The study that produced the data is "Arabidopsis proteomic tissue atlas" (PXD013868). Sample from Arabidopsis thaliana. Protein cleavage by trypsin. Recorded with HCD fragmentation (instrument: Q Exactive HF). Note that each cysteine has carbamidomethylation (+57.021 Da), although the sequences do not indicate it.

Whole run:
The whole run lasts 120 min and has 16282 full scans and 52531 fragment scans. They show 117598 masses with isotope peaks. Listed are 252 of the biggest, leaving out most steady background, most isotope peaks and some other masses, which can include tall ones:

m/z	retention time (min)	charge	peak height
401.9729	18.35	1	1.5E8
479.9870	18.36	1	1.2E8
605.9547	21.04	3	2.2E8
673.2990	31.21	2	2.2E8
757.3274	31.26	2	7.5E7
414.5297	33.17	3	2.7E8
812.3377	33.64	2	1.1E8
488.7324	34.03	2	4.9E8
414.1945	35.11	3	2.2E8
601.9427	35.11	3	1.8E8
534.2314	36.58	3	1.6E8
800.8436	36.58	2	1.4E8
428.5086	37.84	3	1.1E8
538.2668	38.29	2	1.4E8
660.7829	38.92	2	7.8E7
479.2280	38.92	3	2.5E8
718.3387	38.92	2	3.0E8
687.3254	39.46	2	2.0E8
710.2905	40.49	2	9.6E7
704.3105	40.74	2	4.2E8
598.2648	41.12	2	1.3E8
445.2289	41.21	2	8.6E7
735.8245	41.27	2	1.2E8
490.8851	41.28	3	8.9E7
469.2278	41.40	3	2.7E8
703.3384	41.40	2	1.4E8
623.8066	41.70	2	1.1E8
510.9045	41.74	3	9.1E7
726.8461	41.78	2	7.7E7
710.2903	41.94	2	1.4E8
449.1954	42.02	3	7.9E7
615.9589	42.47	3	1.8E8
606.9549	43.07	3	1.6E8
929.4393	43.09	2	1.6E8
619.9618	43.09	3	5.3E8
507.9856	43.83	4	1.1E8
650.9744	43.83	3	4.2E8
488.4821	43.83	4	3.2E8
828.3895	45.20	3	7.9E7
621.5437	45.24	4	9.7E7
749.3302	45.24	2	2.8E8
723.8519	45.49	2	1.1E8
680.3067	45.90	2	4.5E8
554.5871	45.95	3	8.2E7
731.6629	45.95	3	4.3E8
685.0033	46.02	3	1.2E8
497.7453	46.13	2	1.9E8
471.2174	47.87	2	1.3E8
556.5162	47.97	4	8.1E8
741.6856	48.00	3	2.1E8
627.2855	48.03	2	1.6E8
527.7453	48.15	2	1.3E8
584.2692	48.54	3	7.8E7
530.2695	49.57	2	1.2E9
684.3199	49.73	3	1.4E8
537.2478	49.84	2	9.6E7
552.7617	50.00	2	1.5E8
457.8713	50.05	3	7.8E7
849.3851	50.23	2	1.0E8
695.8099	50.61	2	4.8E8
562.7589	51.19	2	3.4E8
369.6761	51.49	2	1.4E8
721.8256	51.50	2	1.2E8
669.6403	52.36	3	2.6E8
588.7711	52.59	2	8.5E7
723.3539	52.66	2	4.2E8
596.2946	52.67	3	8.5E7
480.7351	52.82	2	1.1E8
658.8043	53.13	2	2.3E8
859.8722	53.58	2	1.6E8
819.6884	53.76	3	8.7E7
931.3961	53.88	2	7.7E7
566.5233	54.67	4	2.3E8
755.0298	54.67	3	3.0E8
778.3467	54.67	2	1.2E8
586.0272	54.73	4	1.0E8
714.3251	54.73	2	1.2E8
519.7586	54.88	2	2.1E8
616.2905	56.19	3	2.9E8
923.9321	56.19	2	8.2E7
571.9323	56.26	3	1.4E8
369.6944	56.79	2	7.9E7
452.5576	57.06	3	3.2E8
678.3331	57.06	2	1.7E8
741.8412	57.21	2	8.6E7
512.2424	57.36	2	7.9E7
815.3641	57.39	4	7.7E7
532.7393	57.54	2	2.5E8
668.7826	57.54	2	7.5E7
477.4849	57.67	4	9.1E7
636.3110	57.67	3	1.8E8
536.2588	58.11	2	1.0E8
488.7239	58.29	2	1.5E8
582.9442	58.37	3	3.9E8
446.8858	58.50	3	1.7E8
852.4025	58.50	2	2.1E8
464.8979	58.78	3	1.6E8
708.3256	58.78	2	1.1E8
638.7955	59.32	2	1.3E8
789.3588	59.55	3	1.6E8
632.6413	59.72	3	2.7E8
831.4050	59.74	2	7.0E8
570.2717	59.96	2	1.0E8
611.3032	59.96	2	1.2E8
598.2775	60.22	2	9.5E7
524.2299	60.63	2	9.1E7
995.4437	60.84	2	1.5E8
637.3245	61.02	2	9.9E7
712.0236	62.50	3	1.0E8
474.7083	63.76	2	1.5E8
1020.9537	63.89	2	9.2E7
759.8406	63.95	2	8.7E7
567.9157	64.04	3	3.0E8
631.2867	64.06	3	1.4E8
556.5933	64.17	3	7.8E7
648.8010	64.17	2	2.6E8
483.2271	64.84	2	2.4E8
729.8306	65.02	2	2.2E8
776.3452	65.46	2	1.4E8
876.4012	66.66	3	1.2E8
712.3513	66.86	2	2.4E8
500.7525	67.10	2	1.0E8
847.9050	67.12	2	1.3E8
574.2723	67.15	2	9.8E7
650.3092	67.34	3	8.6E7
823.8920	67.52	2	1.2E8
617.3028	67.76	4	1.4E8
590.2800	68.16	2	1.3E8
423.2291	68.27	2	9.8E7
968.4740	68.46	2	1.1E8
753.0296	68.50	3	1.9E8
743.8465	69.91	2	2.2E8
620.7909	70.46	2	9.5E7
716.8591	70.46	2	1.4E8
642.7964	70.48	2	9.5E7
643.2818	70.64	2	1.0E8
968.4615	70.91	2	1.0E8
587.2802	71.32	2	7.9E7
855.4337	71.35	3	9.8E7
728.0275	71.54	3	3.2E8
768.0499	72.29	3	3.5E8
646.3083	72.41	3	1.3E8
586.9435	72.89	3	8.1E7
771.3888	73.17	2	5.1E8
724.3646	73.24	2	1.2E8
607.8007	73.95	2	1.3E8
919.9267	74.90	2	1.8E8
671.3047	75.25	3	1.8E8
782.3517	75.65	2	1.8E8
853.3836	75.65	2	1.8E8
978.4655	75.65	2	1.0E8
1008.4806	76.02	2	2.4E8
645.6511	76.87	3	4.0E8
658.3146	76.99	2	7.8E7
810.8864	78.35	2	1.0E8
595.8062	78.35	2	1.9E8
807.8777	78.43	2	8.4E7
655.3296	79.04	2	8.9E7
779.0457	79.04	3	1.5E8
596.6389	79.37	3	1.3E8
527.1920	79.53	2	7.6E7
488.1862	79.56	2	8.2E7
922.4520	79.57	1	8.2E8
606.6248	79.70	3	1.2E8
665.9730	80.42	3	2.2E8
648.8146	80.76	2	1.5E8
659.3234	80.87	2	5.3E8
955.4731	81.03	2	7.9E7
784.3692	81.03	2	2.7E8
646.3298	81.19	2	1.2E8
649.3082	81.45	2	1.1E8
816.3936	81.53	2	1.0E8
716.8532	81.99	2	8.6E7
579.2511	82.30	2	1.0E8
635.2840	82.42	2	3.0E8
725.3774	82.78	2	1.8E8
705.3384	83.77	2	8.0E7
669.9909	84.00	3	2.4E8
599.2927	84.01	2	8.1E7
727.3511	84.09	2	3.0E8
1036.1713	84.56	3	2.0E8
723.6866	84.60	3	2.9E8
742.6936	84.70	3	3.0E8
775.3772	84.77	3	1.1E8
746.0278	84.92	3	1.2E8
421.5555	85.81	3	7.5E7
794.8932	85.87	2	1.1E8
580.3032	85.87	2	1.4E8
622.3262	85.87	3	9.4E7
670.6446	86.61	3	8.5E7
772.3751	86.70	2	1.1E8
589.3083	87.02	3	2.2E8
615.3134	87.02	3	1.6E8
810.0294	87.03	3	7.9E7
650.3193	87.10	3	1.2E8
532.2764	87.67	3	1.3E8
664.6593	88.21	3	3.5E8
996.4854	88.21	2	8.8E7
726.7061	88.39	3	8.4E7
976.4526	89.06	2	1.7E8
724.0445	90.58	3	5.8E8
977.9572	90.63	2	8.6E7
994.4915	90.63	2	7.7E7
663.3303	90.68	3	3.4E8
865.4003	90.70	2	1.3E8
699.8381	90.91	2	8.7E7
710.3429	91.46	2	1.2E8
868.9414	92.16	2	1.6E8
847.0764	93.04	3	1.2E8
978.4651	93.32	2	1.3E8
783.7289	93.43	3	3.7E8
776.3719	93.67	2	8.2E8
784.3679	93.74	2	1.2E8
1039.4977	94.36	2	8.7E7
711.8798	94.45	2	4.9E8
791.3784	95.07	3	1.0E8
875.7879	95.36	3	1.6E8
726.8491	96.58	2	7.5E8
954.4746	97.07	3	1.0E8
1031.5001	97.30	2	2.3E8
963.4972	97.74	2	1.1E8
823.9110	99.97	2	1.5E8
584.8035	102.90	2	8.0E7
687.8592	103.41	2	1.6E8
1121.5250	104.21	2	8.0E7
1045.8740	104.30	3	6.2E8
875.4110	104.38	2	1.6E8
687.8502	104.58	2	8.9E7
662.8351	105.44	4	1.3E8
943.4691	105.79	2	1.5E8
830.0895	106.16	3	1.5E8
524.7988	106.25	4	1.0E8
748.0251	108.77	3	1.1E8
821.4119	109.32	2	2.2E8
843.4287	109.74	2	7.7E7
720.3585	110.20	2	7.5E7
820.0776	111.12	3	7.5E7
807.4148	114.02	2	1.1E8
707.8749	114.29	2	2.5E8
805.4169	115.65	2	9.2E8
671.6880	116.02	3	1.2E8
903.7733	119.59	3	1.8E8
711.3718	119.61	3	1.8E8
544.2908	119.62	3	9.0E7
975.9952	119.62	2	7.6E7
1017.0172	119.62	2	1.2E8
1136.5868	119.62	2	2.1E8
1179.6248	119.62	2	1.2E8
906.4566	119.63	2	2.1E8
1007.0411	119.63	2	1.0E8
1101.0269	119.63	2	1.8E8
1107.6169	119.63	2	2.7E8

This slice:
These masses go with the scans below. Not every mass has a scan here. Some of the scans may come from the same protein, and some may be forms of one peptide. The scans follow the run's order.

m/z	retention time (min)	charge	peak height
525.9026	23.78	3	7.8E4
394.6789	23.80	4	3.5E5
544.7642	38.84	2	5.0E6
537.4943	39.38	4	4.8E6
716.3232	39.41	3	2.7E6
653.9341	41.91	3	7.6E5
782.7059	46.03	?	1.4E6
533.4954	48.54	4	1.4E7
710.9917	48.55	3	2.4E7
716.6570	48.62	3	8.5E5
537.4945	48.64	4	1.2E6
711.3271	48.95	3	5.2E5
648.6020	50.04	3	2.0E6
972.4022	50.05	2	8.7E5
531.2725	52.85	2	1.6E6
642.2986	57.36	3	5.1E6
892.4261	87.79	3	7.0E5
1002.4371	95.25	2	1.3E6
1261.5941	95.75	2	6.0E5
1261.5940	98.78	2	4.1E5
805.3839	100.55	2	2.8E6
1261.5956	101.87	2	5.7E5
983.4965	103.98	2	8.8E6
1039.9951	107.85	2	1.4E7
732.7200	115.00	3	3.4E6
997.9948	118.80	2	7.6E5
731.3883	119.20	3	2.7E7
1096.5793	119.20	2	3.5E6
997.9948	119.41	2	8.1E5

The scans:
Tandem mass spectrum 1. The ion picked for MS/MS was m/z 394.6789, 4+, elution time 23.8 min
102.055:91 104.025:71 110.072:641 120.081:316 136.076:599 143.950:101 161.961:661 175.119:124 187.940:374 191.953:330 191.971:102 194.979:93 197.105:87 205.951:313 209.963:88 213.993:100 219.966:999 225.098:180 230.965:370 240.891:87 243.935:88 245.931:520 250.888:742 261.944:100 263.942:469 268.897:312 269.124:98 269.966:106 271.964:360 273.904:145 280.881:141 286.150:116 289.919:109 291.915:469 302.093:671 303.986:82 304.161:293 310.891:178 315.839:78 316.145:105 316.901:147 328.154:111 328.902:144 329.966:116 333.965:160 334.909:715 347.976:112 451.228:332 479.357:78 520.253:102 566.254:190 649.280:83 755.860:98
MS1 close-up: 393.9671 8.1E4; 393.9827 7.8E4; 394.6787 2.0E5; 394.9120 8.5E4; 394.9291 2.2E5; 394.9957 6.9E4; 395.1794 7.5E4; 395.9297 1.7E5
Explained peaks: 110.072 immonium H | 136.076 immonium Y | 451.228 y_3 | 120.081 immonium F | 304.161 y_2 | 566.254 y_4 | 175.119 y_1 | 286.150 b_2 | 316.145 b_5-18(2+) | 520.253 b_4 | 269.124 b_2-17 | 102.055 a_1
Proposed sequence: ERAYEHSHDFER
P(correct): 99%

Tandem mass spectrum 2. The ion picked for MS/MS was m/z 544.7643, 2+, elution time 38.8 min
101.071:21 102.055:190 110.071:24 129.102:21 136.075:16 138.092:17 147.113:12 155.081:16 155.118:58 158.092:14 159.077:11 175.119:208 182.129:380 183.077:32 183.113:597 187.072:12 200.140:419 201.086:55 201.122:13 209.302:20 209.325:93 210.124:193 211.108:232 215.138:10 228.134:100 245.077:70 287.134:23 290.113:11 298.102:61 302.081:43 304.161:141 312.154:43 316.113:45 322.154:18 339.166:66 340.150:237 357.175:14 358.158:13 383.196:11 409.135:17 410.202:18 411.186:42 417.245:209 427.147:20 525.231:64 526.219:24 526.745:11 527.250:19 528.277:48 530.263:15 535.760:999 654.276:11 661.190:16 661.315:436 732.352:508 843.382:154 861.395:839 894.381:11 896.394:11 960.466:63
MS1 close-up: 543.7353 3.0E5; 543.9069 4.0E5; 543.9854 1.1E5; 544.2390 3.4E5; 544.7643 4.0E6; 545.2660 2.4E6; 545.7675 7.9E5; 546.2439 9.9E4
Explained peaks: 535.760 precursor-18(2+) | 861.395 y_7 | 732.352 y_6 | 661.315 y_5 | 200.140 a_2 | 340.150 b_3-17 | 211.108 b_2-17 | 417.245 y_3 | 175.119 y_1 | 210.124 b_2-18 | 102.055 immonium E | 843.382 y_7-18 | 304.161 y_2 | 228.134 b_2 | 245.077 internal DE | 339.166 b_3-18 | 525.231 b_5-18 | 960.466 y_8 | 298.102 internal EAD-18 | 201.086 internal EA | 528.277 y_4-18 | 316.113 internal EAD | 411.186 b_4-17 | 183.077 internal EA-18 | 526.219 b_5-17 | 287.134 y_2-17 | 101.071 a_1 | 322.154 y_5-18(2+) | 410.202 b_4-18 | 357.175 b_3 | 158.092 y_1-17 | 358.158 internal DEL | 187.072 internal AD | 654.276 b_6-18 | 896.394 b_8-18 | 159.077 internal AD-28
Proposed sequence: QVEADELER
P(correct): 99%

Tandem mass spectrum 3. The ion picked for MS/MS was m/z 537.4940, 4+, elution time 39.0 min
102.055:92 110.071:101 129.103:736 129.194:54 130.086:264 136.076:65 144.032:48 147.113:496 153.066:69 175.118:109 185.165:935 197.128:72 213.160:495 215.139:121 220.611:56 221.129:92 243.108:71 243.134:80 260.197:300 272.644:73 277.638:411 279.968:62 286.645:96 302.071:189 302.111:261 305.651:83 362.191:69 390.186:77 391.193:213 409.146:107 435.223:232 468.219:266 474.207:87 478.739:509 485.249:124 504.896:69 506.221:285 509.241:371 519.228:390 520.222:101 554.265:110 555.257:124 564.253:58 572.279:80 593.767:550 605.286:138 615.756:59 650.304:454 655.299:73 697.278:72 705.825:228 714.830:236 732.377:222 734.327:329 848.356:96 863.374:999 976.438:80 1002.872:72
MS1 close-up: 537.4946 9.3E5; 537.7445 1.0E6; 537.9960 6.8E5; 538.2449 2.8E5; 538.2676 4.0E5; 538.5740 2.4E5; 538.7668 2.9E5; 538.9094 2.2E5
Explained peaks: 129.103 y_1-18 | 593.767 y_10(2+) | 478.739 y_8(2+) | 147.113 y_1 | 650.304 y_11(2+) | 277.638 b_5-18(2+) | 260.197 y_2 | 468.219 b_4-17 | 130.086 y_1-17 | 714.830 y_12(2+) | 435.223 y_7(2+) | 705.825 y_12-18(2+) | 732.377 y_6 | 485.249 b_4 | 555.257 b_5-17 | 554.265 b_5-18 | 110.071 immonium H | 286.645 b_5(2+) | 848.356 b_7 | 102.055 immonium E | 572.279 b_5
Proposed sequence: KNQNSM[Oxidation]ELDDSHDEEVLK
P(correct): 99%
Another precursor seems to contribute: VLEEVDTDR [z=2] - 175.118 y_1 | 213.160 b_2 | 391.193 y_3 | 506.221 y_4 | 605.286 y_5 | 734.327 y_6 | 863.374 y_7

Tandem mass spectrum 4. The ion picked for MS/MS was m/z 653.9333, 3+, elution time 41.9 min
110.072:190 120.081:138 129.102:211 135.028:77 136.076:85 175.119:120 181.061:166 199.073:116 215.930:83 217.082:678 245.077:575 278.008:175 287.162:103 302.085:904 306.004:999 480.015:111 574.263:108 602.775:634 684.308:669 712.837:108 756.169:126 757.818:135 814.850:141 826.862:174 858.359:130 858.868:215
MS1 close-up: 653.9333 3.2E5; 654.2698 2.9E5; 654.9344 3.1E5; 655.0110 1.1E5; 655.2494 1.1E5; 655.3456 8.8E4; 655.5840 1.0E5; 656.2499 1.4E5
Explained peaks: 217.082 a_2 | 684.308 y_11(2+) | 602.775 y_10(2+) | 245.077 b_2 | 858.868 y_14(2+) M+1 | 814.850 y_13(2+) | 757.818 y_12(2+) | 858.359 y_14(2+) | 175.119 y_1 | 574.263 y_9(2+) | 287.162 y_4(2+) | 136.076 immonium Y
Proposed sequence: DESNM[Oxidation]YGGSEWDQNRR
P(correct): 99%

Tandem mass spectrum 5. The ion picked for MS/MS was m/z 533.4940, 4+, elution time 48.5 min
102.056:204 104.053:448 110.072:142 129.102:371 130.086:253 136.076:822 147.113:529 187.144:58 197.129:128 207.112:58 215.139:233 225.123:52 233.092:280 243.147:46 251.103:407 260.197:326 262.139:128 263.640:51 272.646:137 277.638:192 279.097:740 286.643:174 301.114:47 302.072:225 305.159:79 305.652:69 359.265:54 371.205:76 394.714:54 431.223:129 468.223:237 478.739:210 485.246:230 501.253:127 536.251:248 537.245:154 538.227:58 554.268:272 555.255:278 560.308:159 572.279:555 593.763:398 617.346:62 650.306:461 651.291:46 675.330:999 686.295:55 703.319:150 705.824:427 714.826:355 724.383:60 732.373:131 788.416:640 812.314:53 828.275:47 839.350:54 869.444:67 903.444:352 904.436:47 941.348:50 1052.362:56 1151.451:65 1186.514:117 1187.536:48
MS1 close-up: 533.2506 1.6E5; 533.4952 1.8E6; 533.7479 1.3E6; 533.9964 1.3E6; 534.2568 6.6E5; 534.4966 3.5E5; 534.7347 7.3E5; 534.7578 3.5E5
Relative to scan 3, this peptide measures about 16.00 Da lighter. Shared peaks include that scan's b_5(2+), y_1, y_2, y_6, y_8(2+), y_10(2+), y_11(2+) and y_12(2+).
Explained peaks: 572.279 b_5 | 147.113 y_1 | 650.306 y_11(2+) | 104.053 immonium M | 705.824 y_12-18(2+) | 593.763 y_10(2+) | 129.102 y_1-18 | 714.826 y_12(2+) | 260.197 y_2 | 555.255 b_5-17 | 554.268 b_5-18 | 130.086 y_1-17 | 536.251 y_9(2+) | 468.223 b_4-17 | 485.246 b_4 | 478.739 y_8(2+) | 102.056 immonium E | 277.638 b_5-18(2+) | 286.643 b_5(2+) | 703.319 b_6 | 110.072 immonium H | 732.373 y_6 | 1186.514 y_10 | 371.205 b_3 | 869.444 y_7 | 617.346 y_5 | 686.295 b_6-17 | 359.265 y_3 | 243.147 b_2
Proposed sequence: KNQNSMELDDSHDEEVLK
P(correct): 99%

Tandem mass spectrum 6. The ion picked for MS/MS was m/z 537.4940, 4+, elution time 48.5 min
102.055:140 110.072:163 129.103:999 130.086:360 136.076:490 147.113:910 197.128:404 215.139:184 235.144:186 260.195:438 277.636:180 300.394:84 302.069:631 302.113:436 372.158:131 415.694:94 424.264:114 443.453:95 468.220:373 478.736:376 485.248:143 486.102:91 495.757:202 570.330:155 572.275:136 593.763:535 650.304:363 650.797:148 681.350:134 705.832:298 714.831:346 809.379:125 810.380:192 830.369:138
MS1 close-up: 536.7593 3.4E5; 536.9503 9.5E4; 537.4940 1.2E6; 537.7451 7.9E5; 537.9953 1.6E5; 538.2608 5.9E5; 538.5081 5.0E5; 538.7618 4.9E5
Same precursor as scan 3, but 9 min later. The peaks in common include that scan's b_4, b_5, y_1, y_2, y_8(2+), y_10(2+), y_11(2+) and y_12(2+).
Explained peaks: 129.103 y_1-18 | 147.113 y_1 | 593.763 y_10(2+) | 260.195 y_2 | 478.736 y_8(2+) | 468.220 b_4-17 | 650.304 y_11(2+) | 130.086 y_1-17 | 714.831 y_12(2+) | 277.636 b_5-18(2+) | 110.072 immonium H | 485.248 b_4 | 102.055 immonium E | 572.275 b_5
Proposed sequence: KNQNSM[Oxidation]ELDDSHDEEVLK
P(correct): 90%

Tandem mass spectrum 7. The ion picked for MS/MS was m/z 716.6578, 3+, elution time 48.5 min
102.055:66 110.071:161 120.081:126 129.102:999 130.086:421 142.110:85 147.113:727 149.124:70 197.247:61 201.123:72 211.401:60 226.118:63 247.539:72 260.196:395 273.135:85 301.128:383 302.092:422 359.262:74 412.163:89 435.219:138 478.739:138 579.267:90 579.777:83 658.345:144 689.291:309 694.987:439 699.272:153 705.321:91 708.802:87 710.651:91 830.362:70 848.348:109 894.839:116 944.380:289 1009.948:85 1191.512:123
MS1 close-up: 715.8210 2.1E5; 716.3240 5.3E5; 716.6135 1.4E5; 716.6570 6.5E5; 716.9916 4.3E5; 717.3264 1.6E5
Explained peaks: 129.102 y_1-18 | 147.113 y_1 | 694.987 precursor-64(3+) | 130.086 y_1-17 | 260.196 y_2 | 944.380 b_16(2+) | 110.071 immonium H | 435.219 y_7(2+) | 478.739 y_8(2+) | 1191.512 b_10 | 894.839 b_15(2+) | 848.348 b_7 | 710.651 precursor-17(3+) | 1009.948 y_17(2+) | 359.262 y_3 | 830.362 b_7-18 | 102.055 immonium E | 226.118 b_2-17
Proposed sequence: KNQNSM[Oxidation]ELDDSHDEEVLK selected as M+1
P(correct): 90%

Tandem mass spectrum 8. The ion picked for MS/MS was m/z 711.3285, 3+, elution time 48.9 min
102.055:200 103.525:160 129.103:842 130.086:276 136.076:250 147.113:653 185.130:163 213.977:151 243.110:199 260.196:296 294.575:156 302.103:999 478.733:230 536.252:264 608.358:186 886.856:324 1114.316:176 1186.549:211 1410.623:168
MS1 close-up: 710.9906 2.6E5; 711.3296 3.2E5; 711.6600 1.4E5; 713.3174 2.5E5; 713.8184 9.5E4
Explained peaks: 129.103 y_1-18 | 147.113 y_1 | 886.856 b_15(2+) | 260.196 y_2 | 130.086 y_1-17 | 536.252 y_9(2+) | 478.733 y_8(2+) | 102.055 immonium E
Proposed sequence: KNQNSMELDDSHDEEVLK selected as M+1
P(correct): 90%

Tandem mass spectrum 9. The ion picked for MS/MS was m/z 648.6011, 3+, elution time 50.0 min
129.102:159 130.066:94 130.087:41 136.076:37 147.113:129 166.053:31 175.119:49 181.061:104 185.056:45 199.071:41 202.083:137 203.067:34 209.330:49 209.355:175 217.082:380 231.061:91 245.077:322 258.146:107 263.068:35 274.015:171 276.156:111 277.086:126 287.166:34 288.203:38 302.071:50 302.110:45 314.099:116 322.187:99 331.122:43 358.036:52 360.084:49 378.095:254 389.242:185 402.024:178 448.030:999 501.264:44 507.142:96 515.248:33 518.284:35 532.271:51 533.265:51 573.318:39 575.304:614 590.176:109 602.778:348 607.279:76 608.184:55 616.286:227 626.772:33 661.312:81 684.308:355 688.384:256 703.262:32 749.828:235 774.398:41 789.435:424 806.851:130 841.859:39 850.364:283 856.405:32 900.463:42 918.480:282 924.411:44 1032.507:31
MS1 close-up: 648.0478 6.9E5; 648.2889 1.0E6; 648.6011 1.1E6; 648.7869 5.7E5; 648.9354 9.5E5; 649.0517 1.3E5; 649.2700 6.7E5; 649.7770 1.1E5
Compared with scan 4, this peptide measures about 16.00 Da lighter. Recurring here: scan 4's b_2, y_1, y_4(2+), y_10(2+) and y_11(2+). Moved by the same mass, divided by the ion's charge: that scan's y_12(2+) to 749.828, y_13(2+) to 806.851, y_14(2+) to 850.364.
Explained peaks: 217.082 a_2 | 684.308 y_11(2+) | 602.778 y_10(2+) | 245.077 b_2 | 850.364 y_14(2+) | 749.828 y_12(2+) | 202.083 internal GGS | 806.851 y_13(2+) | 314.099 b_3-18 | 175.119 y_1 | 573.318 y_4 | 841.859 y_14-17(2+) | 136.076 immonium Y | 287.166 y_4(2+)
Proposed sequence: DESNMYGGSEWDQNRR
P(correct): 90%

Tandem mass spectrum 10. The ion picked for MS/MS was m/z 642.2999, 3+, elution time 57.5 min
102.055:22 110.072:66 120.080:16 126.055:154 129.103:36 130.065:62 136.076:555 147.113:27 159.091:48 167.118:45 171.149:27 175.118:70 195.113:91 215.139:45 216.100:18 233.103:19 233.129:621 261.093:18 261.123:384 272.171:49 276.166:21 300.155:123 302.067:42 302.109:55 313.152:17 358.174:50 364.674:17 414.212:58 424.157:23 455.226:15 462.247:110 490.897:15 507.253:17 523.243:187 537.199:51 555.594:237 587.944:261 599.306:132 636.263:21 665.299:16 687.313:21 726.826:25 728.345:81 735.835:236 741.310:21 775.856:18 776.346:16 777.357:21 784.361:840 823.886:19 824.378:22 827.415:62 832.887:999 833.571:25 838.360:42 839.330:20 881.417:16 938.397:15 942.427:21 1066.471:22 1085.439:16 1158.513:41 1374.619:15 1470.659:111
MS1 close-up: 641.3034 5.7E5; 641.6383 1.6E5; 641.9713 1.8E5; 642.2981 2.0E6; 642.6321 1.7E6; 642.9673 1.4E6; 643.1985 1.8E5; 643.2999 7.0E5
Explained peaks: 832.887 y_14(2+) | 784.361 y_13(2+) | 233.129 a_2 | 136.076 immonium Y | 261.123 b_2 | 587.944 y_15(3+) | 555.594 y_14(3+) | 735.835 y_12(2+) | 523.243 y_13(3+) | 599.306 y_4 | 300.155 y_4(2+) | 1470.659 y_12 | 462.247 y_3 | 195.113 internal PP | 728.345 y_5 | 175.118 y_1 | 110.072 immonium H | 827.415 y_6 | 414.212 y_6(2+) | 358.174 b_3 | 159.091 immonium W | 167.118 internal PP-28 | 1158.513 y_9 | 726.826 y_12-18(2+) | 824.378 y_14-17(2+) | 102.055 immonium E | 276.166 y_2 | 687.313 y_11(2+) | 823.886 y_14-18(2+) | 775.856 y_13-17(2+) | 216.100 internal SQ | 313.152 internal PSQ | 364.674 y_5(2+) | 507.253 internal PPPSQ | 881.417 y_15(2+) | 455.226 b_4
Proposed sequence: YPPPPSQSEDVEHWTR
P(correct): 99%

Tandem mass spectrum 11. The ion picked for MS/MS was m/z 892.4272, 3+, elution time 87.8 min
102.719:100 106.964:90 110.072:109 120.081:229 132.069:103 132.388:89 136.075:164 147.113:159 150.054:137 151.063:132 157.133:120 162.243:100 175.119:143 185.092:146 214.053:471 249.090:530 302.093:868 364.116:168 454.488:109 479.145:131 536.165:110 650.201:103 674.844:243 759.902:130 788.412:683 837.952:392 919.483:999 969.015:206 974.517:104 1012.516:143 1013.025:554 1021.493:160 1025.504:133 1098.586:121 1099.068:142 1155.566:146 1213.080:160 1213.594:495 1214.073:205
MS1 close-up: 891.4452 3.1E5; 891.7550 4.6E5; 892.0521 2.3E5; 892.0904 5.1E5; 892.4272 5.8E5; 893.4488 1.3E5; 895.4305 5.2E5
Explained peaks: 919.483 y_16(2+) | 788.412 y_14(2+) | 1013.025 y_18(2+) M+1 | 249.090 b_2 | 837.952 y_15(2+) | 674.844 y_11(2+) | 969.015 y_17(2+) | 364.116 b_3 | 136.075 immonium Y | 1213.080 y_22(2+) | 185.092 b_2-64 | 1155.566 y_21(2+) | 1012.516 y_18(2+) | 175.119 y_1 | 479.145 b_4 | 759.902 y_13(2+) | 536.165 b_5 | 650.201 b_6
Proposed sequence: TM[Oxidation]DDGNSVYVGGLPYDITEEAVRR selected as M+2
P(correct): 99%

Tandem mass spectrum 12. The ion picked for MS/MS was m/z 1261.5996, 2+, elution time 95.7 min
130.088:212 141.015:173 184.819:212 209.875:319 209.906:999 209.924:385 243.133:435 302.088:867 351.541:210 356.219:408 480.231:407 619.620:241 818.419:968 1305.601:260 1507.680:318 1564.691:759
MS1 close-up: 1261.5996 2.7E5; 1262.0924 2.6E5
Explained peaks: 818.419 y_7 | 1564.691 y_14 | 243.133 b_2 | 356.219 b_3 | 480.231 y_4 | 1507.680 y_13 | 1305.601 y_11 | 130.088 y_1-17
Proposed sequence: ELLVNEM[Oxidation]LGTTDENEPLQAMMK
P(correct): 90%

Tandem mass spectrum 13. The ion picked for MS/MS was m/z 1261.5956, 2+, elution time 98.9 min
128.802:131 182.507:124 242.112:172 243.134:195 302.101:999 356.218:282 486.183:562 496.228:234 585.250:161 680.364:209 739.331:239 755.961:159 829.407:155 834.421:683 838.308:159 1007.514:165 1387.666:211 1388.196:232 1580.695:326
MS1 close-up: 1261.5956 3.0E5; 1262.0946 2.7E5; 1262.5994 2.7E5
Explained peaks: 834.421 y_7 | 1580.695 y_14 | 356.218 b_3 | 496.228 y_4 | 680.364 b_6-18 | 243.134 b_2 | 829.407 b_7
Proposed sequence: ELLVNEMLGTTDENEPLQAMM[Oxidation]K
P(correct): 45%
Competing matches: ELLVNEMLGTTDENEPLQAM[Oxidation]MK (45%)
The peaks do not settle the modification site.

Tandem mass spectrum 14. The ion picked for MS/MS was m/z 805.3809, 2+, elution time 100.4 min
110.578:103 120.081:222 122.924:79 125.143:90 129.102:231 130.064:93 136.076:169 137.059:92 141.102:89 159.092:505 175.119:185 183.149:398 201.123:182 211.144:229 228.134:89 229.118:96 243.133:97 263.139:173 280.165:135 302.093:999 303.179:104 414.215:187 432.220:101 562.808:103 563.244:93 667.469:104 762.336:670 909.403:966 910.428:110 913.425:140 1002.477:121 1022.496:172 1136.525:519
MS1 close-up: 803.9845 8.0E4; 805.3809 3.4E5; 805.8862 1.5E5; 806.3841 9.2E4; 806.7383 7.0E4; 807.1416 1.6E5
Explained peaks: 909.403 y_7 | 762.336 y_6 | 1136.525 y_9 | 159.092 immonium W | 120.081 immonium F | 414.215 y_3-18 | 175.119 y_1 | 201.123 internal SL | 1022.496 y_8 | 303.179 y_2 | 432.220 y_3 | 228.134 internal NL
Proposed sequence: SSLWNLFSQDEQR
P(correct): 98%

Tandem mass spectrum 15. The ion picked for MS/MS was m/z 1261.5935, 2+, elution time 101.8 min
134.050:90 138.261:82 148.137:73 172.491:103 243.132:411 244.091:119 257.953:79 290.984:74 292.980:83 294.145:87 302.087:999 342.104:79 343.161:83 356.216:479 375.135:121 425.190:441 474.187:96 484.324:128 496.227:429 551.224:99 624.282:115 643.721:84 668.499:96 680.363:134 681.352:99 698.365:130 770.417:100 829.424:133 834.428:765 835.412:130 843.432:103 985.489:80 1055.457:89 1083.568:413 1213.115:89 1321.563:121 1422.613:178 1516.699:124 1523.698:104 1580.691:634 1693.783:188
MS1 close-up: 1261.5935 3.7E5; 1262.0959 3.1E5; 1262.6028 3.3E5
Explained peaks: 834.428 y_7 | 1580.691 y_14 | 356.216 b_3 | 425.190 y_3 | 496.227 y_4 | 243.132 b_2 | 1693.783 y_15 | 1422.613 y_12 | 680.363 b_6-18 | 829.424 b_7 | 698.365 b_6 | 1516.699 y_14-64 | 375.135 internal NEM | 1321.563 y_11 | 244.091 internal NE | 624.282 y_5 | 1523.698 y_13 | 770.417 y_7-64 | 681.352 b_6-17 | 294.145 y_2 | 343.161 internal VNE
Proposed sequence: ELLVNEMLGTTDENEPLQAMM[Oxidation]K
P(correct): 90%
Competing matches: ELLVNEMLGTTDENEPLQAM[Oxidation]MK (10%)
The peaks do not settle the modification site.

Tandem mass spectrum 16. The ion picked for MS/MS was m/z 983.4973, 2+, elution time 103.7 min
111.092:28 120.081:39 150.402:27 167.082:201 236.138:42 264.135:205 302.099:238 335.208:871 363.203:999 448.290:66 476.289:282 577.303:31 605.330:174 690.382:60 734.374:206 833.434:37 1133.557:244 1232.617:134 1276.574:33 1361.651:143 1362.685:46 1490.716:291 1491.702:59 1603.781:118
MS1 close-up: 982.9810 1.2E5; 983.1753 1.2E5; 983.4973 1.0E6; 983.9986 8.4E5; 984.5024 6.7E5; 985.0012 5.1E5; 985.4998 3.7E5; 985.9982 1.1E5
Explained peaks: no assignments
Proposed sequence: not identified

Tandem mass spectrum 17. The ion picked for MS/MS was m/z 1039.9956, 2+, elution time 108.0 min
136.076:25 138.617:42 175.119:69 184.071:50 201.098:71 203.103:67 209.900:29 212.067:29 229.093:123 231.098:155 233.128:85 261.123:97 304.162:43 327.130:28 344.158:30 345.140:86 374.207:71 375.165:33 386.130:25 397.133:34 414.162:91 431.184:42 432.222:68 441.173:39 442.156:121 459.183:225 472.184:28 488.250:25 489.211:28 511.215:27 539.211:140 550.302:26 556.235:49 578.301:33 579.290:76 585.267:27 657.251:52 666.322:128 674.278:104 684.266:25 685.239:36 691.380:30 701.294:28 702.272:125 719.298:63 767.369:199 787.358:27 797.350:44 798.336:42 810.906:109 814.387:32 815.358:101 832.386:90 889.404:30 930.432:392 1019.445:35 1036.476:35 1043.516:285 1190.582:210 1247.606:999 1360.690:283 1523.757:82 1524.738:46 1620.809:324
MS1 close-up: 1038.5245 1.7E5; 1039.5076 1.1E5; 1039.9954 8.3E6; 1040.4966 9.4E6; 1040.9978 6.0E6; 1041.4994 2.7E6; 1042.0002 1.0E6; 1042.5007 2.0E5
Explained peaks: 1247.606 y_10 | 930.432 y_7 | 1620.809 y_13 | 1043.516 y_8 | 1360.690 y_11 | 459.183 b_4 | 1190.582 y_9 | 767.369 y_6 | 231.098 b_2 | 539.211 b_5-17 | 666.322 y_5 | 702.272 b_6-17 | 229.093 internal NN | 442.156 b_4-17 | 810.906 y_13(2+) | 815.358 b_7-17 | 261.123 internal PY | 832.386 b_7 | 345.140 b_3 | 233.128 internal PY-28 | 1523.757 y_12 | 579.290 y_4 | 201.098 internal NN-28 | 374.207 internal PYL | 175.119 y_1 | 432.222 y_3 | 203.103 a_2 | 719.298 b_6 | 556.235 b_5 | 304.162 y_2 | 441.173 b_4-18 | 1019.445 b_9-17 | 1036.476 b_9 | 578.301 internal PYLGF | 375.165 internal NPY | 889.404 b_8 | 691.380 internal PYLGFI | 327.130 b_3-18 | 701.294 b_6-18 | 489.211 internal NNPY | 488.250 internal NPYL | 136.076 immonium Y
Proposed sequence: TENNPYLGFIYTSFQER
P(correct): 99%

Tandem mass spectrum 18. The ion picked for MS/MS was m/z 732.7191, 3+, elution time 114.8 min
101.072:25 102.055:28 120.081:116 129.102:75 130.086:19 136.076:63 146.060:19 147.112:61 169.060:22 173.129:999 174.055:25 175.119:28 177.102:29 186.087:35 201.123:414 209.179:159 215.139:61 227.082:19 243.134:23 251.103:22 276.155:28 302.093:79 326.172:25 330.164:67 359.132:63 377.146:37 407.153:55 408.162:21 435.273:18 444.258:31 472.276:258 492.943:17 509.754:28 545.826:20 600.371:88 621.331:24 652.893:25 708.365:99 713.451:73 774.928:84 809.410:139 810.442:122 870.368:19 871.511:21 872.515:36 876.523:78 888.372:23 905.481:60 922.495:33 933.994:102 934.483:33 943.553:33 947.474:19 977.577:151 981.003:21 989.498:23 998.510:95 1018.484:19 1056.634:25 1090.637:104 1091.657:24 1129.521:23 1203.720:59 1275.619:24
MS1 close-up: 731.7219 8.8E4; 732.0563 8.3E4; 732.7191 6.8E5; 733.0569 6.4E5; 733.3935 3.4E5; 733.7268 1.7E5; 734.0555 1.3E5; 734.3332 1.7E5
Explained peaks: 173.129 a_2 | 201.123 b_2 | 472.276 y_4 | 977.577 y_8 | 810.442 y_14(2+) | 1090.637 y_9 | 933.994 y_16(2+) | 998.510 y_17(2+) | 600.371 y_5 | 774.928 y_13(2+) | 876.523 y_7 | 129.102 y_1-18 | 713.451 y_6 | 330.164 b_3 | 359.132 internal EGW[Trp->Kynurenin]-18 | 136.076 immonium Y | 215.139 internal TL | 147.112 y_1 | 905.481 y_15(2+) | 1203.720 y_10 | 377.146 internal EGW[Trp->Kynurenin] | 102.055 immonium E | 276.155 y_2 | 652.893 y_11(2+) | 326.172 internal PVE | 243.134 internal LE | 989.498 y_17-18(2+) | 545.826 y_9(2+) | 130.086 y_1-17
Proposed sequence: SLEGW[Trp->Kynurenin]ADETLLTYLKPVEK
P(correct): 90%

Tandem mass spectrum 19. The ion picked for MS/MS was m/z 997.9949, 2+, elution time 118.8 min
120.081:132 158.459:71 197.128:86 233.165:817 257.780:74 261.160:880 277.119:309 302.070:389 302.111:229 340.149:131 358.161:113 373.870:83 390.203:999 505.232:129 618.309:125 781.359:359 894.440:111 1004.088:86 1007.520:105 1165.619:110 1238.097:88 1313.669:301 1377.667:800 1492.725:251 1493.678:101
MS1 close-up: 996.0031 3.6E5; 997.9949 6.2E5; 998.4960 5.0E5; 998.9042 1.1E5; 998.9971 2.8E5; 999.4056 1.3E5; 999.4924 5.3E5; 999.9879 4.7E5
Explained peaks: 390.203 b_3 | 261.160 b_2 | 233.165 a_2 | 1377.667 y_13 | 781.359 y_7 | 277.119 internal FE | 1313.669 y_13-64 | 1492.725 y_14 | 120.081 immonium F | 340.149 internal EID-18 | 505.232 internal FEID | 618.309 b_5 | 358.161 internal EID | 894.440 y_8 | 1165.619 y_11 | 1007.520 y_9
Proposed sequence: LFEIDPDGTILGLADM[Oxidation]MK
P(correct): 50%
Competing matches: LFEIDPDGTILGLADMM[Oxidation]K (35%)
The peaks do not settle the modification site.

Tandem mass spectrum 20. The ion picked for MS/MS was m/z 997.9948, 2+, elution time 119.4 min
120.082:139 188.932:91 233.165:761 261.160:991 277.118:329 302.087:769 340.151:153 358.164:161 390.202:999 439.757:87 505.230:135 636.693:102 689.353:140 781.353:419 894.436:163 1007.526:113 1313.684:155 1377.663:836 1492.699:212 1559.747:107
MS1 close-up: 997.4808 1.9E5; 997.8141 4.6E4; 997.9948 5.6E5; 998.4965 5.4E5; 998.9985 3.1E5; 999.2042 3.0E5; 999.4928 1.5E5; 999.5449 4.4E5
Explained peaks: 390.202 b_3 | 261.160 b_2 | 1377.663 y_13 | 233.165 a_2 | 781.353 y_7 | 277.118 internal FE | 1492.699 y_14 | 894.436 y_8 | 1313.684 y_13-64 | 689.353 y_13(2+) | 120.082 immonium F | 505.230 internal FEID | 1007.526 y_9
Proposed sequence: LFEIDPDGTILGLADM[Oxidation]MK
P(correct): 50%
Competing matches: LFEIDPDGTILGLADMM[Oxidation]K (40%)
The peaks do not settle the modification site.

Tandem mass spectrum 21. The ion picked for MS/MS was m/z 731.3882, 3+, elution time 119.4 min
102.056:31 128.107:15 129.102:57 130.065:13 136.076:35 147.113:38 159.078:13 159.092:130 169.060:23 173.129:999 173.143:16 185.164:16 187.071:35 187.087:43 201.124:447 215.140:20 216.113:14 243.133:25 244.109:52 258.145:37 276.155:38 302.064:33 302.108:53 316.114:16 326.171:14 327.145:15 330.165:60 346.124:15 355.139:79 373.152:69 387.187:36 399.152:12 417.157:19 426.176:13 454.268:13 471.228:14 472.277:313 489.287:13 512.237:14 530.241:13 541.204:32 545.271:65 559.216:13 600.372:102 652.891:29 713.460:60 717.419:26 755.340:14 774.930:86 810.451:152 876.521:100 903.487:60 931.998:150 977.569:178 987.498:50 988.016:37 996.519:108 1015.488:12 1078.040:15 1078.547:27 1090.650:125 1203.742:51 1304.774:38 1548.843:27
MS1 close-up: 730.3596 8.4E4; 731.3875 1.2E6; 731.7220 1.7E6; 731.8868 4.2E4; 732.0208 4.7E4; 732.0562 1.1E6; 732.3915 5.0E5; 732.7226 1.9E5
Compared with scan 18, this peptide measures about 3.99 Da lighter. The peaks in common include scan 18's y_6, y_7, y_8, y_9, y_10, y_11(2+), y_13(2+) and y_14(2+). Moved by the same mass, divided by the ion's charge: that scan's y_15(2+) to 903.487, y_16(2+) to 931.998, y_17(2+) to 996.519.
Explained peaks: 173.129 a_2 | 201.124 b_2 | 472.277 y_4 | 977.569 y_8 | 810.451 y_14(2+) | 931.998 y_16(2+) | 159.092 immonium W | 1090.650 y_9 | 996.519 y_17(2+) | 600.372 y_5 | 876.521 y_7 | 774.930 y_13(2+) | 355.139 internal EGW-18 | 373.152 internal EGW | 713.460 y_6 | 903.487 y_15(2+) | 330.165 b_3 | 129.102 y_1-18 | 244.109 internal GW | 1203.742 y_10 | 1304.774 y_11 | 147.113 y_1 | 276.155 y_2 | 988.016 y_17-17(2+) | 258.145 y_2-18 | 387.187 b_4 | 187.071 internal EG | 136.076 immonium Y | 102.056 immonium E | 652.891 y_11(2+) | 1548.843 y_13 | 717.419 y_12(2+) | 243.133 internal LE | 169.060 internal EG-18 | 215.140 internal TL | 316.114 internal ADE | 346.124 internal DET | 216.113 internal GW-28 | 326.171 internal PVE | 489.287 y_8(2+) | 454.268 y_4-18 | 159.078 internal EG-28
Proposed sequence: SLEGWADETLLTYLKPVEK
P(correct): 99%

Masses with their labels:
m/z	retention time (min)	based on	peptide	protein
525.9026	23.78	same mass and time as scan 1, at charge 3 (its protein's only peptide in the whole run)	ERAYEHSHDFER	RRM domain-containing protein (A0A654G2T6) (rests on one peptide)
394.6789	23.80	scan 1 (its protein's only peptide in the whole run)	ERAYEHSHDFER	RRM domain-containing protein (A0A654G2T6) (rests on one peptide)
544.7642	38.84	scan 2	QVEADELER	APUM1 (or a close relative)
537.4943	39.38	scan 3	KNQNSM[Oxidation]ELDDSHDEEVLK	F7F22.4 (Q9SHN6)
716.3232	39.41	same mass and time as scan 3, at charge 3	KNQNSM[Oxidation]ELDDSHDEEVLK	F7F22.4 (Q9SHN6)
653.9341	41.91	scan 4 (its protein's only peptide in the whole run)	DESNM[Oxidation]YGGSEWDQNRR	MYN8.5 (rests on one peptide)
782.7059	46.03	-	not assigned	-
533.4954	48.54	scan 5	KNQNSMELDDSHDEEVLK	F7F22.4 (Q9SHN6)
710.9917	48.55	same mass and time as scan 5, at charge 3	KNQNSMELDDSHDEEVLK	F7F22.4 (Q9SHN6)
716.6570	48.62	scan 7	KNQNSM[Oxidation]ELDDSHDEEVLK selected as M+1	F7F22.4 (Q9SHN6)
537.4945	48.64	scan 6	KNQNSM[Oxidation]ELDDSHDEEVLK	F7F22.4 (Q9SHN6)
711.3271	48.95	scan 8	KNQNSMELDDSHDEEVLK selected as M+1	F7F22.4 (Q9SHN6)
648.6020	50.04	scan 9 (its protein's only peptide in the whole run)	DESNMYGGSEWDQNRR	MYN8.5 (rests on one peptide)
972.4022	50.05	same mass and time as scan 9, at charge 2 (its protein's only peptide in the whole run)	DESNMYGGSEWDQNRR	MYN8.5 (rests on one peptide)
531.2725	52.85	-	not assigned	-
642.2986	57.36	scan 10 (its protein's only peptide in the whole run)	YPPPPSQSEDVEHWTR	DNA-directed RNA polymerase II protein (A0A178UT43) (rests on one peptide)
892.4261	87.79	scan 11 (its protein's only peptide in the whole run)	TM[Oxidation]DDGNSVYVGGLPYDITEEAVRR selected as M+2	RRM domain-containing protein (A0A654G2T6) (rests on one peptide)
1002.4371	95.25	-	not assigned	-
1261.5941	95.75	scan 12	ELLVNEM[Oxidation]LGTTDENEPLQAMMK	APUM1 (or a close relative)
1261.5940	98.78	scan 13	ELLVNEMLGTTDENEPLQAMM[Oxidation]K (site uncertain)	APUM1 (or a close relative)
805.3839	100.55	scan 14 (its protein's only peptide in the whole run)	SSLWNLFSQDEQR	OPS (rests on one peptide)
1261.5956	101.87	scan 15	ELLVNEMLGTTDENEPLQAMM[Oxidation]K (site uncertain)	APUM1 (or a close relative)
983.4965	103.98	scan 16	not assigned	-
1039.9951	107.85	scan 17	TENNPYLGFIYTSFQER	S-ACP-DES5 (or a close relative)
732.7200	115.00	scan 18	SLEGW[Trp->Kynurenin]ADETLLTYLKPVEK	S-ACP-DES5
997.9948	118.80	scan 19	LFEIDPDGTILGLADM[Oxidation]MK (site uncertain)	S-ACP-DES5
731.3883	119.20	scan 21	SLEGWADETLLTYLKPVEK	S-ACP-DES5
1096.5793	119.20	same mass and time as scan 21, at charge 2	SLEGWADETLLTYLKPVEK	S-ACP-DES5
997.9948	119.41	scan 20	LFEIDPDGTILGLADM[Oxidation]MK (site uncertain)	S-ACP-DES5

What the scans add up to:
- Scans 1 and 11: 2 peptides of RRM domain-containing protein (At5g19960, A0A654G2T6). These scans cover residues 2-25 and 142-153 of its 337 residues.
- Scans 2, 12, 13 and 15: 2 peptides of Pumilio homolog 1 (APUM1, Q9ZW07). These scans cover residues 38-46 and 878-899 of its 968 residues. Each could also come from a close relative.
- Scans 17, 18, 19, 20 and 21: 3 peptides of Stearoyl-[acyl-carrier-protein] 9-desaturase 5, chloroplastic (S-ACP-DES5, Q9M879). These scans cover residues 74-92, 213-229 and 275-292 of its 396 residues. 1 of the peptides could also come from a close relative.